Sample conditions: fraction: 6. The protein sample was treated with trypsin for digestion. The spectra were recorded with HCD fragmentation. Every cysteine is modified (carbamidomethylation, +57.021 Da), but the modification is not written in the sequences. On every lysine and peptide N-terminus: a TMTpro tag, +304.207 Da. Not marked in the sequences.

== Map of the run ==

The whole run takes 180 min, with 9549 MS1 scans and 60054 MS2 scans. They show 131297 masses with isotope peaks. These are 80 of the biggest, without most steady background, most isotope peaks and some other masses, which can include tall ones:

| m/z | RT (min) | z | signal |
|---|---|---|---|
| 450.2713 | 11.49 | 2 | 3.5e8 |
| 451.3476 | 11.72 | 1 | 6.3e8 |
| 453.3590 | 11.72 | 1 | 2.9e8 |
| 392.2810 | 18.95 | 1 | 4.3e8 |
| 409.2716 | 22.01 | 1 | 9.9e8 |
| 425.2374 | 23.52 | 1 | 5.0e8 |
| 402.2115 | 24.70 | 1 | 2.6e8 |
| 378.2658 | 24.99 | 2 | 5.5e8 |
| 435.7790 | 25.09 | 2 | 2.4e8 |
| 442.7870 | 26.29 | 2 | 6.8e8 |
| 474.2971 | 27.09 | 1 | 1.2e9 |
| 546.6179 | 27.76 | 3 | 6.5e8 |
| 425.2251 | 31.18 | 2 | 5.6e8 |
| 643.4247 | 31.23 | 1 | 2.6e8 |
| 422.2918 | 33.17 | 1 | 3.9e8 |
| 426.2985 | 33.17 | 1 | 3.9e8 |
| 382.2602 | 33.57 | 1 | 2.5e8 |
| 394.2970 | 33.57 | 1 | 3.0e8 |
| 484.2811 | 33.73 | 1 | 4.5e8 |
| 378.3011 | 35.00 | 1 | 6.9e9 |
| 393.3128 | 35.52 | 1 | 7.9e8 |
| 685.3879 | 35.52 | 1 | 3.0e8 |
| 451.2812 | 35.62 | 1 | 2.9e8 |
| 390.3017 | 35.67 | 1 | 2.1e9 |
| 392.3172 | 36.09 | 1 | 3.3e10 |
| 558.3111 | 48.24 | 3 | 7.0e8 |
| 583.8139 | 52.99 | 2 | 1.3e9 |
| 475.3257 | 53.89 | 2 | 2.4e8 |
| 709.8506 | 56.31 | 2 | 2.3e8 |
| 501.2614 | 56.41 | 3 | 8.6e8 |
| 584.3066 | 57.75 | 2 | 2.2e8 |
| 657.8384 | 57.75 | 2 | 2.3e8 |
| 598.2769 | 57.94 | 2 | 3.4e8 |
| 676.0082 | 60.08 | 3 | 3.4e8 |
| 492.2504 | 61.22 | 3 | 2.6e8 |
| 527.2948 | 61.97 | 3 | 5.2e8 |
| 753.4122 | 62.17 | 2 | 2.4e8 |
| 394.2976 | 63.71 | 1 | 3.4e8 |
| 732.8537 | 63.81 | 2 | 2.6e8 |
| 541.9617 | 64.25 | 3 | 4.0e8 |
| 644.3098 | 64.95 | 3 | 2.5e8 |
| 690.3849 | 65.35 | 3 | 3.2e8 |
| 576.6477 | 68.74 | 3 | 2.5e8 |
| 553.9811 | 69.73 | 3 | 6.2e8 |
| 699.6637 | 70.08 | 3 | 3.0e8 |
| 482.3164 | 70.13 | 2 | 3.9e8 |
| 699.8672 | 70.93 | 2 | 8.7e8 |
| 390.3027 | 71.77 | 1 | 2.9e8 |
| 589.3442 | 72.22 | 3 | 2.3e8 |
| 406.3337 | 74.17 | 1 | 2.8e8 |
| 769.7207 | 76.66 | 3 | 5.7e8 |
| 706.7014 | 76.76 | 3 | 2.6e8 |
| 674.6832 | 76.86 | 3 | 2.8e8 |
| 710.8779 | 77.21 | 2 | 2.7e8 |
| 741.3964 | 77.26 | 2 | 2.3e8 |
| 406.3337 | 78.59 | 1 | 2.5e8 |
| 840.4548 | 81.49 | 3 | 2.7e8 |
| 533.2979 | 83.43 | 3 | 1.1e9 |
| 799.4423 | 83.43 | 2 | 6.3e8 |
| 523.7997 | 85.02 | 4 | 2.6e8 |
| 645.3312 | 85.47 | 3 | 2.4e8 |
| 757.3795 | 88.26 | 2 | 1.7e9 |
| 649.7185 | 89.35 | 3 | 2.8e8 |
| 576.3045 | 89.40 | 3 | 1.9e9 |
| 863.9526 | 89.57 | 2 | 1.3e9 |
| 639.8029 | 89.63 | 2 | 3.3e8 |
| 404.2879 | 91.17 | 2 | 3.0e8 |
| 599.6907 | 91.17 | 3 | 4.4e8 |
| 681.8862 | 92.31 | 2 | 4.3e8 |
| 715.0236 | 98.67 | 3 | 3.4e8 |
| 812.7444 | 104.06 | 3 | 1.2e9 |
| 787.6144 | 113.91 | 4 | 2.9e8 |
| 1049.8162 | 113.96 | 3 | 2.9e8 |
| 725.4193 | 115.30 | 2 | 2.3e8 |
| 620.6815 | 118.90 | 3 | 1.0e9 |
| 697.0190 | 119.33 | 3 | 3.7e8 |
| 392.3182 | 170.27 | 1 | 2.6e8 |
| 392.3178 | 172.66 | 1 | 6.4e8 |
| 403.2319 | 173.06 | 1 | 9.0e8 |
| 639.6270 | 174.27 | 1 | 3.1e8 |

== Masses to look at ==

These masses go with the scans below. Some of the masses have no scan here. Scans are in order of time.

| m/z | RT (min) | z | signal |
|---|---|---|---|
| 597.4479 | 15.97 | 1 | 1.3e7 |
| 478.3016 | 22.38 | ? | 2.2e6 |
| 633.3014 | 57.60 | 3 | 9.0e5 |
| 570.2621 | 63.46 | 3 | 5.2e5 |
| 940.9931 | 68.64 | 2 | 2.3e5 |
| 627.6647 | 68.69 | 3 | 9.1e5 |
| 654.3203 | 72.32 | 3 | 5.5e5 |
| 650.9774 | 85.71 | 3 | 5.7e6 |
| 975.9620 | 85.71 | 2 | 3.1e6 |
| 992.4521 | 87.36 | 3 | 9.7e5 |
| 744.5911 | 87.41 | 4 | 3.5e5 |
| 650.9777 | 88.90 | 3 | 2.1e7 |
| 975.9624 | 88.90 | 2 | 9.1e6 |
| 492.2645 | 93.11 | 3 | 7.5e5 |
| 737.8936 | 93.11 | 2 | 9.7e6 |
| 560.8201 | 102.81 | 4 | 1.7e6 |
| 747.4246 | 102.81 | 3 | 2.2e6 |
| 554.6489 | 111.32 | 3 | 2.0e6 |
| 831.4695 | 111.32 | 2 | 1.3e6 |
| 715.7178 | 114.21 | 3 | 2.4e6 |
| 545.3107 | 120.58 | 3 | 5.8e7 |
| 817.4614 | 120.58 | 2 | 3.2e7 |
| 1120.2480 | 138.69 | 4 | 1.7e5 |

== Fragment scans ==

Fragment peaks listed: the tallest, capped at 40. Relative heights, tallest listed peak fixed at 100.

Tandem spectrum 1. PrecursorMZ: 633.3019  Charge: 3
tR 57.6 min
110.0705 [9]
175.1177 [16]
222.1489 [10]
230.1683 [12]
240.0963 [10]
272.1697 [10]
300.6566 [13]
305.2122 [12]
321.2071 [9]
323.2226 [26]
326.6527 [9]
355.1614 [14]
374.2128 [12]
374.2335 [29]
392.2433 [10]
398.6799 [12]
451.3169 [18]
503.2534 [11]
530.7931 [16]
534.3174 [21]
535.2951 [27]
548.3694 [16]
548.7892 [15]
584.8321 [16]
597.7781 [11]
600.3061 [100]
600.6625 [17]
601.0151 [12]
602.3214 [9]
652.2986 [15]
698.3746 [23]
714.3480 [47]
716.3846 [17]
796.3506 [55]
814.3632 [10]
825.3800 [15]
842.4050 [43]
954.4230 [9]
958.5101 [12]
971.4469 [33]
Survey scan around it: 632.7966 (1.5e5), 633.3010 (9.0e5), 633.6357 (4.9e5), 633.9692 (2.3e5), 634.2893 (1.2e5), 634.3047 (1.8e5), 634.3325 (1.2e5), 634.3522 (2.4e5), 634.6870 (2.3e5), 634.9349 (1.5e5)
Possible sequences:
- S(ph)PTGSLEQNPEQAR, 0.75
- SPT(ph)GSLEQNPEQAR, 0.25
Fragment assignments (top candidate):
  175.1177 y1
  374.2128 y3
  503.2534 y4
  600.3061 y5
  300.6566 y5++
  714.3480 y6
  842.4050 y7
  971.4469 y8
  814.3632 b5
  825.3800 y7-NH3
  954.4230 y8-NH3
  652.2986 b3-H2O
  716.3846 b5-H3PO4
  796.3506 b5-H2O
  958.5101 b7-H3PO4
  355.1614 int(PEQ)
  305.2122 intact tag

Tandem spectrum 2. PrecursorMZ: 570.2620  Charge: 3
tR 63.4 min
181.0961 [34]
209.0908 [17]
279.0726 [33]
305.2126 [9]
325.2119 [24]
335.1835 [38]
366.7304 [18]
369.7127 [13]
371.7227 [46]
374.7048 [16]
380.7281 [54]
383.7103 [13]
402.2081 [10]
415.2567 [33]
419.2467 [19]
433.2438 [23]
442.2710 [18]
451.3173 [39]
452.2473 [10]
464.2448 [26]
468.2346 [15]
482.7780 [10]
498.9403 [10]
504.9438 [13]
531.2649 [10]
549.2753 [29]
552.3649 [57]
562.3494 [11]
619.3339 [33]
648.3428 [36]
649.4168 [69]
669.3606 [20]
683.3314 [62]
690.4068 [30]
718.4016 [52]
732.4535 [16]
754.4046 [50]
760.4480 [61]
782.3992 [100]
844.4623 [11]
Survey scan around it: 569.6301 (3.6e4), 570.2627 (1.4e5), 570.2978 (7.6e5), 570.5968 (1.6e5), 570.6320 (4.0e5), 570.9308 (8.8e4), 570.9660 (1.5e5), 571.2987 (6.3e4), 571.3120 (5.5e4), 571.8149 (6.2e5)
Possible sequences:
- HSAS(ph)PVVFSS(ph)AR, 0.70
- HSAS(ph)PVVFS(ph)SAR, 0.20
- HS(ph)ASPVVFSS(ph)AR, 0.05
Fragment assignments (top candidate):
  442.2710 b1
  402.2081 y4-H3PO4
  549.2753 y5-H3PO4
  648.3428 y6-H3PO4
  844.4623 y8-H3PO4
  669.3606 b4-H3PO4
  335.1835 b4-H3PO4++
  383.7103 b5-H3PO4++
  433.2438 b6-H3PO4++
  482.7780 b7-H3PO4++
  683.3314 b10-H3PO4++
  305.2126 intact tag

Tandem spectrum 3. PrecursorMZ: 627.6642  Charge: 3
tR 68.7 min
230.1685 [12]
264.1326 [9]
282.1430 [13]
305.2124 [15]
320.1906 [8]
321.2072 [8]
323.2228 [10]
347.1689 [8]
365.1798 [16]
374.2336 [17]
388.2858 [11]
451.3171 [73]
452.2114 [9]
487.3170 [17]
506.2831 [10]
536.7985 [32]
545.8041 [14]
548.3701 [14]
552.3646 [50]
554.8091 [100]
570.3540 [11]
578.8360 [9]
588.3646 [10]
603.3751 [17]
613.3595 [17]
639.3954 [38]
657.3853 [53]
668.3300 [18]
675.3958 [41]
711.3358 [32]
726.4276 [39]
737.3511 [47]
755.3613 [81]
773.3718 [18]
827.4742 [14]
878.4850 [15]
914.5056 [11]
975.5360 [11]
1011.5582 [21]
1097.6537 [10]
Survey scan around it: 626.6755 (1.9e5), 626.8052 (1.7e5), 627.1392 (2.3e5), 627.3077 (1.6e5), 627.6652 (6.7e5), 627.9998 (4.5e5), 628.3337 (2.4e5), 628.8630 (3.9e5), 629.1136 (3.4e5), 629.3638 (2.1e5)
Possible sequences:
- S(ph)ITSPPSTSSTK, 0.98
Fragment assignments:
  451.3171 y1
  552.3646 y2
  639.3954 y3
  726.4276 y4
  827.4742 y5
  914.5056 y6
  1011.5582 y7
  506.2831 y7++
  554.8091 y8++
  773.3718 b4
  545.8041 y8-H2O++
  487.3170 b2-H3PO4
  588.3646 b3-H3PO4
  668.3300 b3-H2O
  675.3958 b4-H3PO4
  755.3613 b4-H2O
  264.1326 int(SPP-H2O)
  282.1430 int(SPP)
  305.2124 intact tag

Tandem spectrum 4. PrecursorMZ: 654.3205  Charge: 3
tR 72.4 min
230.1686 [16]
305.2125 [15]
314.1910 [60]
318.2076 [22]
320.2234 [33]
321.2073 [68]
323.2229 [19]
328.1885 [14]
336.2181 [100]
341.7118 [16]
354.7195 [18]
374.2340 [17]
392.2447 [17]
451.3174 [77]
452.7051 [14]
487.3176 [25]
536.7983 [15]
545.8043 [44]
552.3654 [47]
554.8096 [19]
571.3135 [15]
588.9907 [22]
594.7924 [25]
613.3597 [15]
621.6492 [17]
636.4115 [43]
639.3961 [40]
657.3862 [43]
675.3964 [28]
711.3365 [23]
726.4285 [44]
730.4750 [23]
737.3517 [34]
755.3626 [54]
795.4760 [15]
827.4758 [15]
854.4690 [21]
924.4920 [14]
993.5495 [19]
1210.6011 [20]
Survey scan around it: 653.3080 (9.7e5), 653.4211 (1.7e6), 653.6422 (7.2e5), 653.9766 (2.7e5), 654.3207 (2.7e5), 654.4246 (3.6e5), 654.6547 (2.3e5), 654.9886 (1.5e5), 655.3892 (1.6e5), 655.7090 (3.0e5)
Against scan 3, this peptide measures about 79.97 Da heavier. The peaks in common include that scan's y1, y2, y3, y4 and y5. Moved by the same mass, divided by the ion's charge: that scan's y8++ to 594.7924.
Possible sequences:
- SITS(ph)PPS(ph)TSSTK, 0.70
- SIT(ph)SPPS(ph)TSSTK, 0.10
- SIT(ph)S(ph)PPSTSSTK, 0.05
- S(ph)ITSPPS(ph)TSSTK, 0.05
Fragment assignments (top candidate):
  451.3174 y1
  552.3654 y2
  639.3961 y3
  726.4285 y4
  827.4758 y5
  594.7924 y8++
  392.2447 b1
  993.5495 y7-H3PO4
  545.8043 y8-H3PO4++
  487.3176 b2-H2O
  675.3964 b4-H3PO4
  755.3626 b4-H2O
  305.2125 intact tag

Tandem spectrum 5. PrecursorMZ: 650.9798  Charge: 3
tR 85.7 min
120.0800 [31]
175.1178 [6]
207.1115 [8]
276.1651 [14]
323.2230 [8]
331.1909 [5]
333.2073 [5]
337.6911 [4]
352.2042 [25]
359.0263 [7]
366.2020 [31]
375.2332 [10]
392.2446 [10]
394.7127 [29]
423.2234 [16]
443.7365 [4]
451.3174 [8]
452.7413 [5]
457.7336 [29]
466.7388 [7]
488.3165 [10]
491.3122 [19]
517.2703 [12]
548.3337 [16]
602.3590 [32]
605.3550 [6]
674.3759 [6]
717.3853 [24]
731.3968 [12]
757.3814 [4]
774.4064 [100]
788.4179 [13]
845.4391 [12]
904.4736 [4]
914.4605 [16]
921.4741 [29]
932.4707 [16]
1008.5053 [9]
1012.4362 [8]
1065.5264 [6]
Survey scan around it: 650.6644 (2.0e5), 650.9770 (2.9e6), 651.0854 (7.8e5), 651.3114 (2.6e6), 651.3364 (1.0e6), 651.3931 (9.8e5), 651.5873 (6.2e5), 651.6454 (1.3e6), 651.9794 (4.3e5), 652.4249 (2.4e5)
Possible sequences:
- SVGGS(ph)GGGSFGDNLVTR, 0.98
Fragment assignments:
  175.1178 y1
  276.1651 y2
  375.2332 y3
  488.3165 y4
  602.3590 y5
  717.3853 y6
  774.4064 y7
  921.4741 y8
  1008.5053 y9
  1065.5264 y10
  392.2446 b1
  491.3122 b2
  548.3337 b3
  605.3550 b4
  757.3814 y7-NH3
  674.3759 b5-H3PO4
  731.3968 b6-H3PO4
  788.4179 b7-H3PO4
  845.4391 b8-H3PO4
  932.4707 b9-H3PO4
  1012.4362 b9-H2O
  120.0800 imm. F

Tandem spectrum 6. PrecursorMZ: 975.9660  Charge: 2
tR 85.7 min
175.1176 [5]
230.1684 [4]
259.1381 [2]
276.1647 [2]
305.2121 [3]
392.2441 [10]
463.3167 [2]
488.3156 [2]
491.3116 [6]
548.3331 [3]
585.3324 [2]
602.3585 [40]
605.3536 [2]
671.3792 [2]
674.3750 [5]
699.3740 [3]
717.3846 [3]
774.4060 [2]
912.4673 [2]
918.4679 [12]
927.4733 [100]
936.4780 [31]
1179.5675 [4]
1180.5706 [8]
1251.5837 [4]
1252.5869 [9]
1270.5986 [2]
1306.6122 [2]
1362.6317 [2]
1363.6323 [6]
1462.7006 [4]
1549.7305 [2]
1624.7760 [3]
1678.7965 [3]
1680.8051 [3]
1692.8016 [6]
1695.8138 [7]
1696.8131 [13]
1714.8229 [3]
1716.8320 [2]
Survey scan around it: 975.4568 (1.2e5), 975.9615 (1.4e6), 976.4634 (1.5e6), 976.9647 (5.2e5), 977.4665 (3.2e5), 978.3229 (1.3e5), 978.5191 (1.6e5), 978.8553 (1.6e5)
The same neutral mass as scan 5, in a different charge state and at about the same time. The peaks in common include that scan's b3, b4, y1, y2, y4, y5, y6 and y7.
Possible sequences:
- SVGGS(ph)GGGSFGDNLVTR, 0.98
Fragment assignments:
  175.1176 y1
  276.1647 y2
  488.3156 y4
  602.3585 y5
  717.3846 y6
  774.4060 y7
  1179.5675 y12
  392.2441 b1
  491.3116 b2
  548.3331 b3
  605.3536 b4
  259.1381 y2-NH3
  585.3324 y5-NH3
  699.3740 y6-H2O
  1362.6317 y15-H3PO4
  674.3750 b5-H3PO4
  1251.5837 b12-H3PO4
  463.3167 a2
  305.2121 intact tag

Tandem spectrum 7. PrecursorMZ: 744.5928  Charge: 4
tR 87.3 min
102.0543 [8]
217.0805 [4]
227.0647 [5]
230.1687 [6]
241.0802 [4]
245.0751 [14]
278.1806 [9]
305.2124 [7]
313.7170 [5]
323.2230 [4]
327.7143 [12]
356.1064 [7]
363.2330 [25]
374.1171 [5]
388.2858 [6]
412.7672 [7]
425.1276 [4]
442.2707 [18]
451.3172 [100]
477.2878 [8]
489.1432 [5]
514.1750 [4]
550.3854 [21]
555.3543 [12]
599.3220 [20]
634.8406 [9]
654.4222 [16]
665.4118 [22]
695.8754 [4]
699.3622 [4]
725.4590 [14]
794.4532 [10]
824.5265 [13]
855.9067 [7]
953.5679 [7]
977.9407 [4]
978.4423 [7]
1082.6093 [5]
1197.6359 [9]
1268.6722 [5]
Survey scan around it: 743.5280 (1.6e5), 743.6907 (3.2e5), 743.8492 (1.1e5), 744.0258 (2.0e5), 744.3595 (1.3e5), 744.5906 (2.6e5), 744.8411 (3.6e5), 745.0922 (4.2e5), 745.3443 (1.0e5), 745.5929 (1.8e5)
Possible sequences:
- HLVAVEEDAES(ph)EDEDEEDVK, 0.99
Fragment assignments:
  451.3172 y1
  550.3854 y2
  665.4118 y3
  794.4532 y4
  442.2707 b1
  555.3543 b2
  278.1806 b2++
  654.4222 b3
  327.7143 b3++
  725.4590 b4
  363.2330 b4++
  824.5265 b5
  412.7672 b5++
  953.5679 b6
  477.2878 b6++
  1082.6093 b7
  1197.6359 b8
  599.3220 b8++
  1268.6722 b9
  634.8406 b9++
  699.3622 b10++
  855.9067 b13-H3PO4++
  977.9407 b15-H3PO4++
  217.0805 int(ED-CO)
  227.0647 int(ED-H2O)
  245.0751 int(ED)
  356.1064 int(EED-H2O)
  374.1171 int(EED)
  489.1432 int(EDED)
  102.0543 imm. E
  305.2124 intact tag
  978.4423 b15-H3PO4++ 13C

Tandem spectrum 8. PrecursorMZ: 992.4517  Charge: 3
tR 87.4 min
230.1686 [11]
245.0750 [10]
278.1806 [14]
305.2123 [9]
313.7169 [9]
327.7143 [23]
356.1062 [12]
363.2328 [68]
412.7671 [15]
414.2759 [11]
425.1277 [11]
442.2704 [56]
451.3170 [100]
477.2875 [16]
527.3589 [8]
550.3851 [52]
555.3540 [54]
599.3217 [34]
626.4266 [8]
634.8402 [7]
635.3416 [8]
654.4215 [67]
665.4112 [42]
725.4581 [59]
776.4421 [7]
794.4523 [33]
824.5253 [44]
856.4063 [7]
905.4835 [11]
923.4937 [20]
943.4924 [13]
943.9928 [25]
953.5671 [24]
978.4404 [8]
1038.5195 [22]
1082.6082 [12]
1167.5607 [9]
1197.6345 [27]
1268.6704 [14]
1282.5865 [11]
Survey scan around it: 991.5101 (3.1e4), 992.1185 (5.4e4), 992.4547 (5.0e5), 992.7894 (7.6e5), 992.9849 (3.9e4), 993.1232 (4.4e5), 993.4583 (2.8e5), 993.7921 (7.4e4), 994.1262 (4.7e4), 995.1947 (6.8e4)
Same neutral mass as scan 7, in a different charge state and at about the same time. Recurring here: scan 7's b8, b8++, b9, b9++, y1, y2, y3 and y4.
Possible sequences:
- HLVAVEEDAES(ph)EDEDEEDVK, 0.99
Fragment assignments:
  451.3170 y1
  550.3851 y2
  665.4112 y3
  794.4523 y4
  923.4937 y5
  1038.5195 y6
  1167.5607 y7
  1282.5865 y8
  442.2704 b1
  555.3540 b2
  278.1806 b2++
  654.4215 b3
  327.7143 b3++
  725.4581 b4
  363.2328 b4++
  824.5253 b5
  412.7671 b5++
  953.5671 b6
  477.2875 b6++
  1082.6082 b7
  1197.6345 b8
  599.3217 b8++
  1268.6704 b9
  634.8402 b9++
  776.4421 y4-H2O
  905.4835 y5-H2O
  414.2759 a1
  527.3589 a2
  626.4266 a3
  245.0750 int(ED)
  305.2123 intact tag
  635.3416 b9++ 13C

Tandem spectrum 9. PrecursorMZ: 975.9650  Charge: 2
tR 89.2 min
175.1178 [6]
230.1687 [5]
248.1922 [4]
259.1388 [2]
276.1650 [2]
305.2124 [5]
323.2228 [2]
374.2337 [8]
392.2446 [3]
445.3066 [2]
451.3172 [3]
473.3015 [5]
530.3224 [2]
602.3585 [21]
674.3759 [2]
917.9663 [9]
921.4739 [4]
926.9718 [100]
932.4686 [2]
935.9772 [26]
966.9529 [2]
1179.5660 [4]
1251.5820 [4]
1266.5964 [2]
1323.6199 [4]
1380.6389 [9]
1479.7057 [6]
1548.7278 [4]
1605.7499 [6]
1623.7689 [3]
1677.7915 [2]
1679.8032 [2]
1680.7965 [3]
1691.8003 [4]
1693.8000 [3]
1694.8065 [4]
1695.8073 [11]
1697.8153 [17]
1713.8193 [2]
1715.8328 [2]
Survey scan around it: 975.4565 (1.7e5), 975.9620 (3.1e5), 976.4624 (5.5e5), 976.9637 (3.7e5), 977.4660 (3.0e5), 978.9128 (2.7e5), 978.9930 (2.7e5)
Same precursor as scan 6, but 3 min later. A modification may sit on another residue here, which would move the fragments between the two sites. Recurring here: that scan's y1, y2, y5 and y12.
Possible sequences:
- S(ph)VGGSGGGSFGDNLVTR, 0.99
Fragment assignments:
  175.1178 y1
  276.1650 y2
  602.3585 y5
  921.4739 y8
  1179.5660 y12
  1266.5964 y13
  1323.6199 y14
  1380.6389 y15
  1479.7057 y16
  259.1388 y2-NH3
  473.3015 b2-H3PO4
  530.3224 b3-H3PO4
  674.3759 b5-H3PO4
  932.4686 b9-H3PO4
  1251.5820 b12-H3PO4
  926.9718 precursor-H3PO4++
  966.9529 precursor-H2O++
  305.2124 intact tag

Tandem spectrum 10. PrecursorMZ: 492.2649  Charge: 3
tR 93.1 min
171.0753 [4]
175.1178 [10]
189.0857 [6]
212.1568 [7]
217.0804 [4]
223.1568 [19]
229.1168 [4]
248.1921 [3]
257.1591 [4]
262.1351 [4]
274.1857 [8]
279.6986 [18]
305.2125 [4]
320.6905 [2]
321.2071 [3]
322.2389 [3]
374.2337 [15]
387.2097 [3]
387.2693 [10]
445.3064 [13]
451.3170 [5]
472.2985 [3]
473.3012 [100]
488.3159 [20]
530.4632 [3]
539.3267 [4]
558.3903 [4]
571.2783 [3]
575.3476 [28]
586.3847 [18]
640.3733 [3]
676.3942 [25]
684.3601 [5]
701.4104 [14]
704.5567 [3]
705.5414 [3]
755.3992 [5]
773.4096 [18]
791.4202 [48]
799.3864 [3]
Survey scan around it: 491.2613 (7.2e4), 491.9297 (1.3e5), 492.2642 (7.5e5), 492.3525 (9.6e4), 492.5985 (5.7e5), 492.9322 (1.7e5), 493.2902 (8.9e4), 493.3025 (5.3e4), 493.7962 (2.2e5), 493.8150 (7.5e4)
Possible sequences:
- S(ph)VIDTSTIVR, 0.99
Fragment assignments:
  175.1178 y1
  274.1857 y2
  387.2693 y3
  488.3159 y4
  575.3476 y5
  676.3942 y6
  791.4202 y7
  571.2783 b2
  684.3601 b3
  799.3864 b4
  257.1591 y2-NH3
  773.4096 y7-H2O
  387.2097 y7-H2O++
  473.3012 b2-H3PO4
  586.3847 b3-H3PO4
  701.4104 b4-H3PO4
  171.0753 int(TS-H2O)
  189.0857 int(TS)
  217.0804 int(DT)
  229.1168 int(ID)
  305.2125 intact tag

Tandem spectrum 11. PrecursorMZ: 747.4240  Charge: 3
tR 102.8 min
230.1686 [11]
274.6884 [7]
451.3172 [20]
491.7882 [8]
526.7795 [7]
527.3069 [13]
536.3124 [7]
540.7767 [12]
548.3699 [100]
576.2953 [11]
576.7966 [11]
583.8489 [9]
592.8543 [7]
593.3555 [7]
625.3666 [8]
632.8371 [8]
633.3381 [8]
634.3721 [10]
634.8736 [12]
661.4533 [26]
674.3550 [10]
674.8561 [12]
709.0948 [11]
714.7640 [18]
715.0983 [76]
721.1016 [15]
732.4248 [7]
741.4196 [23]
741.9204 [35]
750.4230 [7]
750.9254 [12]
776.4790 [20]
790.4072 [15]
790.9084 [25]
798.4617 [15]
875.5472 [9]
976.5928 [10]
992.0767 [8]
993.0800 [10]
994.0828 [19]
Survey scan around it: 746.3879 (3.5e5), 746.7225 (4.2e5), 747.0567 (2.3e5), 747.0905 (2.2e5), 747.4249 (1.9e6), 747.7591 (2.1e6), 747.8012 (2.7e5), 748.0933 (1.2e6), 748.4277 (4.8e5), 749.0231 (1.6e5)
Possible sequences:
- TRTS(ph)LHALTVDLPK, 0.50
- T(ph)RTSLHALTVDLPK, 0.30
- TRT(ph)SLHALTVDLPK, 0.20
Fragment assignments (top candidate):
  451.3172 y1
  548.3699 y2
  274.6884 y2++
  661.4533 y3
  776.4790 y4
  875.5472 y5
  976.5928 y6
  540.7767 b6++
  576.2953 b7++
  632.8371 b8++
  790.4072 b11++
  732.4248 b4-H3PO4
  491.7882 b6-H3PO4++
  527.3069 b7-H3PO4++
  583.8489 b8-H3PO4++
  634.3721 b9-H3PO4++
  674.3550 b9-H2O++
  714.7640 precursor-H3PO4+++
  741.4196 precursor-H2O+++
  576.7966 b7++ 13C
  633.3381 b8++ 13C
  634.8736 b9-H3PO4++ 13C
  674.8561 b9-H2O++ 13C
  790.9084 b11++ 13C

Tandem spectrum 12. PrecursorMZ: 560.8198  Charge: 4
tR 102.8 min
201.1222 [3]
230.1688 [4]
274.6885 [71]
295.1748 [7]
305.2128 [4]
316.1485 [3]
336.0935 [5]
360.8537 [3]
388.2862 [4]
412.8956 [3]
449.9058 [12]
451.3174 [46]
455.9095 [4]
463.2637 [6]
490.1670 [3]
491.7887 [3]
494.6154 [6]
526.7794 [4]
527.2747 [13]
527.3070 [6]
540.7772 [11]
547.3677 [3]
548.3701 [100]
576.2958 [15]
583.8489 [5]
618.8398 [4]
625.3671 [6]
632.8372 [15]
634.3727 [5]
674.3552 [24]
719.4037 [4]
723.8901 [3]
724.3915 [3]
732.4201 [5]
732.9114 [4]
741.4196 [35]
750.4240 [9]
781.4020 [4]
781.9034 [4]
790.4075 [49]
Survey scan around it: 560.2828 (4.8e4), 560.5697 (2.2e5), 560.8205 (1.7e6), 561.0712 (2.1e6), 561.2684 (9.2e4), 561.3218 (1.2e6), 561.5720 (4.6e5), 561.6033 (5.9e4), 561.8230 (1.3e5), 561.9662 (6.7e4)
Possible sequences:
- TRTS(ph)LHALTVDLPK, 0.70
- TRT(ph)SLHALTVDLPK, 0.15
- T(ph)RTSLHALTVDLPK, 0.10
Fragment assignments (top candidate):
  451.3174 y1
  548.3701 y2
  274.6885 y2++
  540.7772 b6++
  360.8537 b6+++
  576.2958 b7++
  632.8372 b8++
  455.9095 b9+++
  790.4075 b11++
  527.2747 b11+++
  491.7887 b6-H3PO4++
  527.3070 b7-H3PO4++
  583.8489 b8-H3PO4++
  634.3727 b9-H3PO4++
  674.3552 b9-H2O++
  723.8901 b10-H2O++
  741.4196 b11-H3PO4++
  781.4020 b11-H2O++
  201.1222 int(TV)
  316.1485 int(TVD)
  305.2128 intact tag
  724.3915 b10-H2O++ 13C
  781.9034 b11-H2O++ 13C

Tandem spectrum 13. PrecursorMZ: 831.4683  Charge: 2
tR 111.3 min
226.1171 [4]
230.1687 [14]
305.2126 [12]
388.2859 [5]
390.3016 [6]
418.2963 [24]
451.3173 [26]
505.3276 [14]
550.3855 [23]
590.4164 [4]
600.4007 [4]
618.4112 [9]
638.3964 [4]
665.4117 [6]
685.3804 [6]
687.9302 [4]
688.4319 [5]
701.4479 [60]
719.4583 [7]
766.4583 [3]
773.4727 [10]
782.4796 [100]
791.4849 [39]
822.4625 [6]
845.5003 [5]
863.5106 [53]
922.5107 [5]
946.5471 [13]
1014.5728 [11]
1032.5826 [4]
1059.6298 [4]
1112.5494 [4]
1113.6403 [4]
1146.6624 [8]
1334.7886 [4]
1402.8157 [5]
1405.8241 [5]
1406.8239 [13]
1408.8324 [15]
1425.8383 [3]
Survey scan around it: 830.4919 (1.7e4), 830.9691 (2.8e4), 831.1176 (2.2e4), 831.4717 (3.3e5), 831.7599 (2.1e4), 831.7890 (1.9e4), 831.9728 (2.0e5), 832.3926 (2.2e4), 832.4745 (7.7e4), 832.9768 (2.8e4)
Possible sequences:
- LSLT(ph)PTDVK, 0.99
Fragment assignments:
  451.3173 y1
  550.3855 y2
  665.4117 y3
  766.4583 y4
  863.5106 y5
  418.2963 b1
  505.3276 b2
  618.4112 b3
  1112.5494 b7
  845.5003 y5-H2O
  946.5471 y6-H3PO4
  1059.6298 y7-H3PO4
  1146.6624 y8-H3PO4
  600.4007 b3-H2O
  701.4479 b4-H3PO4
  1014.5728 b7-H3PO4
  1113.6403 b8-H3PO4
  390.3016 a1
  590.4164 a3
  782.4796 precursor-H3PO4++
  822.4625 precursor-H2O++
  305.2126 intact tag

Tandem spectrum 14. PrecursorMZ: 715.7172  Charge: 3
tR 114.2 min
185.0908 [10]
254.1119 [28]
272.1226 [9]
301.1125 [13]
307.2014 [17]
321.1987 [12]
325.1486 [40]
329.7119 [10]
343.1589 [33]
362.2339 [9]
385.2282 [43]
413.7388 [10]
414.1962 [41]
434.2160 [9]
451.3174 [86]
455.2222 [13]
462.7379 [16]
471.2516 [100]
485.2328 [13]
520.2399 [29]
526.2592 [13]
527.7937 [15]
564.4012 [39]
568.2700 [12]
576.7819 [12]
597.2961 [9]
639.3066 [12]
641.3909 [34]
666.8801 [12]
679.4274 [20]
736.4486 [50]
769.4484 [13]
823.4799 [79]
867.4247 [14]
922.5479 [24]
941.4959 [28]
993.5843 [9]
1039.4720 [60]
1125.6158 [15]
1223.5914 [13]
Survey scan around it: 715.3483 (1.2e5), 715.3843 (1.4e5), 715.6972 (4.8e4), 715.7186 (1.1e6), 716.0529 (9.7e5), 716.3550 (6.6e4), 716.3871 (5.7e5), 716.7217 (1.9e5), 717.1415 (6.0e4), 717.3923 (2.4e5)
Possible sequences:
- GPS(ph)LQGDLAVSGDIK, 0.95
Fragment assignments:
  451.3174 y1
  564.4012 y2
  679.4274 y3
  736.4486 y4
  823.4799 y5
  922.5479 y6
  993.5843 y7
  362.2339 b1
  867.4247 b5
  1039.4720 b7
  1223.5914 b9
  641.3909 b4-H3PO4
  769.4484 b5-H3PO4
  941.4959 b7-H3PO4
  1125.6158 b9-H3PO4
  301.1125 int(QGD)
  414.1962 int(LQGD)

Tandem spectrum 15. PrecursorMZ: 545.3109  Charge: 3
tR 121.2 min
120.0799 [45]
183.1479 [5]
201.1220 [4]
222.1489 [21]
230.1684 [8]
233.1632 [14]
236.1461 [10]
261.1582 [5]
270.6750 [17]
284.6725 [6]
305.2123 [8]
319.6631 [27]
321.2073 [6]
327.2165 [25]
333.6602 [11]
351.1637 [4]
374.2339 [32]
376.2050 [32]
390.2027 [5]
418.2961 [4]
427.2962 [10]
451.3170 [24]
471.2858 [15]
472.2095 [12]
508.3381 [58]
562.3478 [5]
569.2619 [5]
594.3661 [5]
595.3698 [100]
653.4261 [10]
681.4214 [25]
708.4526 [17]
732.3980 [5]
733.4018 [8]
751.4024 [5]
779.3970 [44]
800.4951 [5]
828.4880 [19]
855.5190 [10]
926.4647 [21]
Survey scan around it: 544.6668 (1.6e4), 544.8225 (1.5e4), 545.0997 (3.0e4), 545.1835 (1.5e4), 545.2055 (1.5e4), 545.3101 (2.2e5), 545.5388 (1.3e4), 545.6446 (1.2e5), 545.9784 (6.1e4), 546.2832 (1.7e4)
Possible sequences:
- S(ph)PPIFLSGK, 0.99
Fragment assignments:
  451.3170 y1
  508.3381 y2
  595.3698 y3
  708.4526 y4
  855.5190 y5
  472.2095 b1
  569.2619 b2
  779.3970 b4
  926.4647 b5
  471.2858 b2-H3PO4
  681.4214 b4-H3PO4
  828.4880 b5-H3PO4
  751.4024 a4
  201.1220 int(LS)
  233.1632 int(IF-CO)
  261.1582 int(IF)
  120.0799 imm. F
  305.2123 intact tag

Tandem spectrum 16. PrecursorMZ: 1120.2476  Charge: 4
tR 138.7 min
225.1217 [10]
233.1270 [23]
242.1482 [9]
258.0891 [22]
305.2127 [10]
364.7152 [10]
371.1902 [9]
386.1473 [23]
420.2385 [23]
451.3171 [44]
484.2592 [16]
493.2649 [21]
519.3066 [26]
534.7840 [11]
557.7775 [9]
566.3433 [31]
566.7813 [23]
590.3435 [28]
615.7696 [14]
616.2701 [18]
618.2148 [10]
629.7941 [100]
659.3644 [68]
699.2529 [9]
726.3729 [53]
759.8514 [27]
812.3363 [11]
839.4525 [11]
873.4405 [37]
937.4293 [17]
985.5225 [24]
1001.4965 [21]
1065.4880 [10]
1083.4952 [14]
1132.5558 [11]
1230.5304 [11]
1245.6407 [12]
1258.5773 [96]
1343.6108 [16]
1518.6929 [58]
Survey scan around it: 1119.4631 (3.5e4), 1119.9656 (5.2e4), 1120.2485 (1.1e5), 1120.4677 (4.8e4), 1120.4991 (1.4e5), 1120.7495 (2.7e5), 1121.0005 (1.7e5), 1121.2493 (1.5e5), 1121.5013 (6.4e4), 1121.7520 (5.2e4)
Possible sequences:
- DVAS(ph)PTQM(ox)IGDGCDLGLGEEEGGTGLPYPCQFCDK, 0.90
Fragment assignments:
  451.3171 y1
  566.3433 y2
  726.3729 y3
  873.4405 y4
  1001.4965 y5
  1258.5773 y7
  629.7941 y7++
  1518.6929 y9
  759.8514 y9++
  420.2385 b1
  519.3066 b2
  590.3435 b3
  1083.4952 b7
  1230.5304 b8
  1343.6108 b9
  659.3644 b4-H3PO4
  937.4293 b6-H2O
  985.5225 b7-H3PO4
  1065.4880 b7-H2O
  1132.5558 b8-H3PO4
  1245.6407 b9-H3PO4
  258.0891 int(PC)
  386.1473 int(PCQ)
  305.2127 intact tag

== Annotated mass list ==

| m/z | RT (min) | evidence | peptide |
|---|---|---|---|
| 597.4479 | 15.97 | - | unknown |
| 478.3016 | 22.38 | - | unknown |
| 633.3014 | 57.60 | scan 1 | S(ph)PTGSLEQNPEQAR (site uncertain) |
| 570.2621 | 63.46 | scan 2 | HSAS(ph)PVVFSS(ph)AR (site uncertain) |
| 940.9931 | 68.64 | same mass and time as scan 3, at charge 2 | S(ph)ITSPPSTSSTK |
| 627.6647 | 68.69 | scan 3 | S(ph)ITSPPSTSSTK |
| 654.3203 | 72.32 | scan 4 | SITS(ph)PPS(ph)TSSTK (site uncertain) |
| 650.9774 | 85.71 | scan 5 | SVGGS(ph)GGGSFGDNLVTR |
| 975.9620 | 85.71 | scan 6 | SVGGS(ph)GGGSFGDNLVTR |
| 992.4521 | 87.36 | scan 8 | HLVAVEEDAES(ph)EDEDEEDVK |
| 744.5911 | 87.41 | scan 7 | HLVAVEEDAES(ph)EDEDEEDVK |
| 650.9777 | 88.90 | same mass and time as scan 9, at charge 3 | S(ph)VGGSGGGSFGDNLVTR |
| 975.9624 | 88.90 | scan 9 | S(ph)VGGSGGGSFGDNLVTR |
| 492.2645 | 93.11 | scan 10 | S(ph)VIDTSTIVR |
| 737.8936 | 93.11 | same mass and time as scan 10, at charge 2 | S(ph)VIDTSTIVR |
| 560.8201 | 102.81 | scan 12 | TRTS(ph)LHALTVDLPK (site uncertain) |
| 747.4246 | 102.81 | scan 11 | TRTS(ph)LHALTVDLPK (site uncertain) |
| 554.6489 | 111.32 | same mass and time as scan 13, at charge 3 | LSLT(ph)PTDVK |
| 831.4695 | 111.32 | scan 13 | LSLT(ph)PTDVK |
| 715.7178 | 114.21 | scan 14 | GPS(ph)LQGDLAVSGDIK |
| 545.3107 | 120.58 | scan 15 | S(ph)PPIFLSGK |
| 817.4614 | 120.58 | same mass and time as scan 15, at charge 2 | S(ph)PPIFLSGK |
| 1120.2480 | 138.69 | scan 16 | DVAS(ph)PTQM(ox)IGDGCDLGLGEEEGGTGLPYPCQFCDK |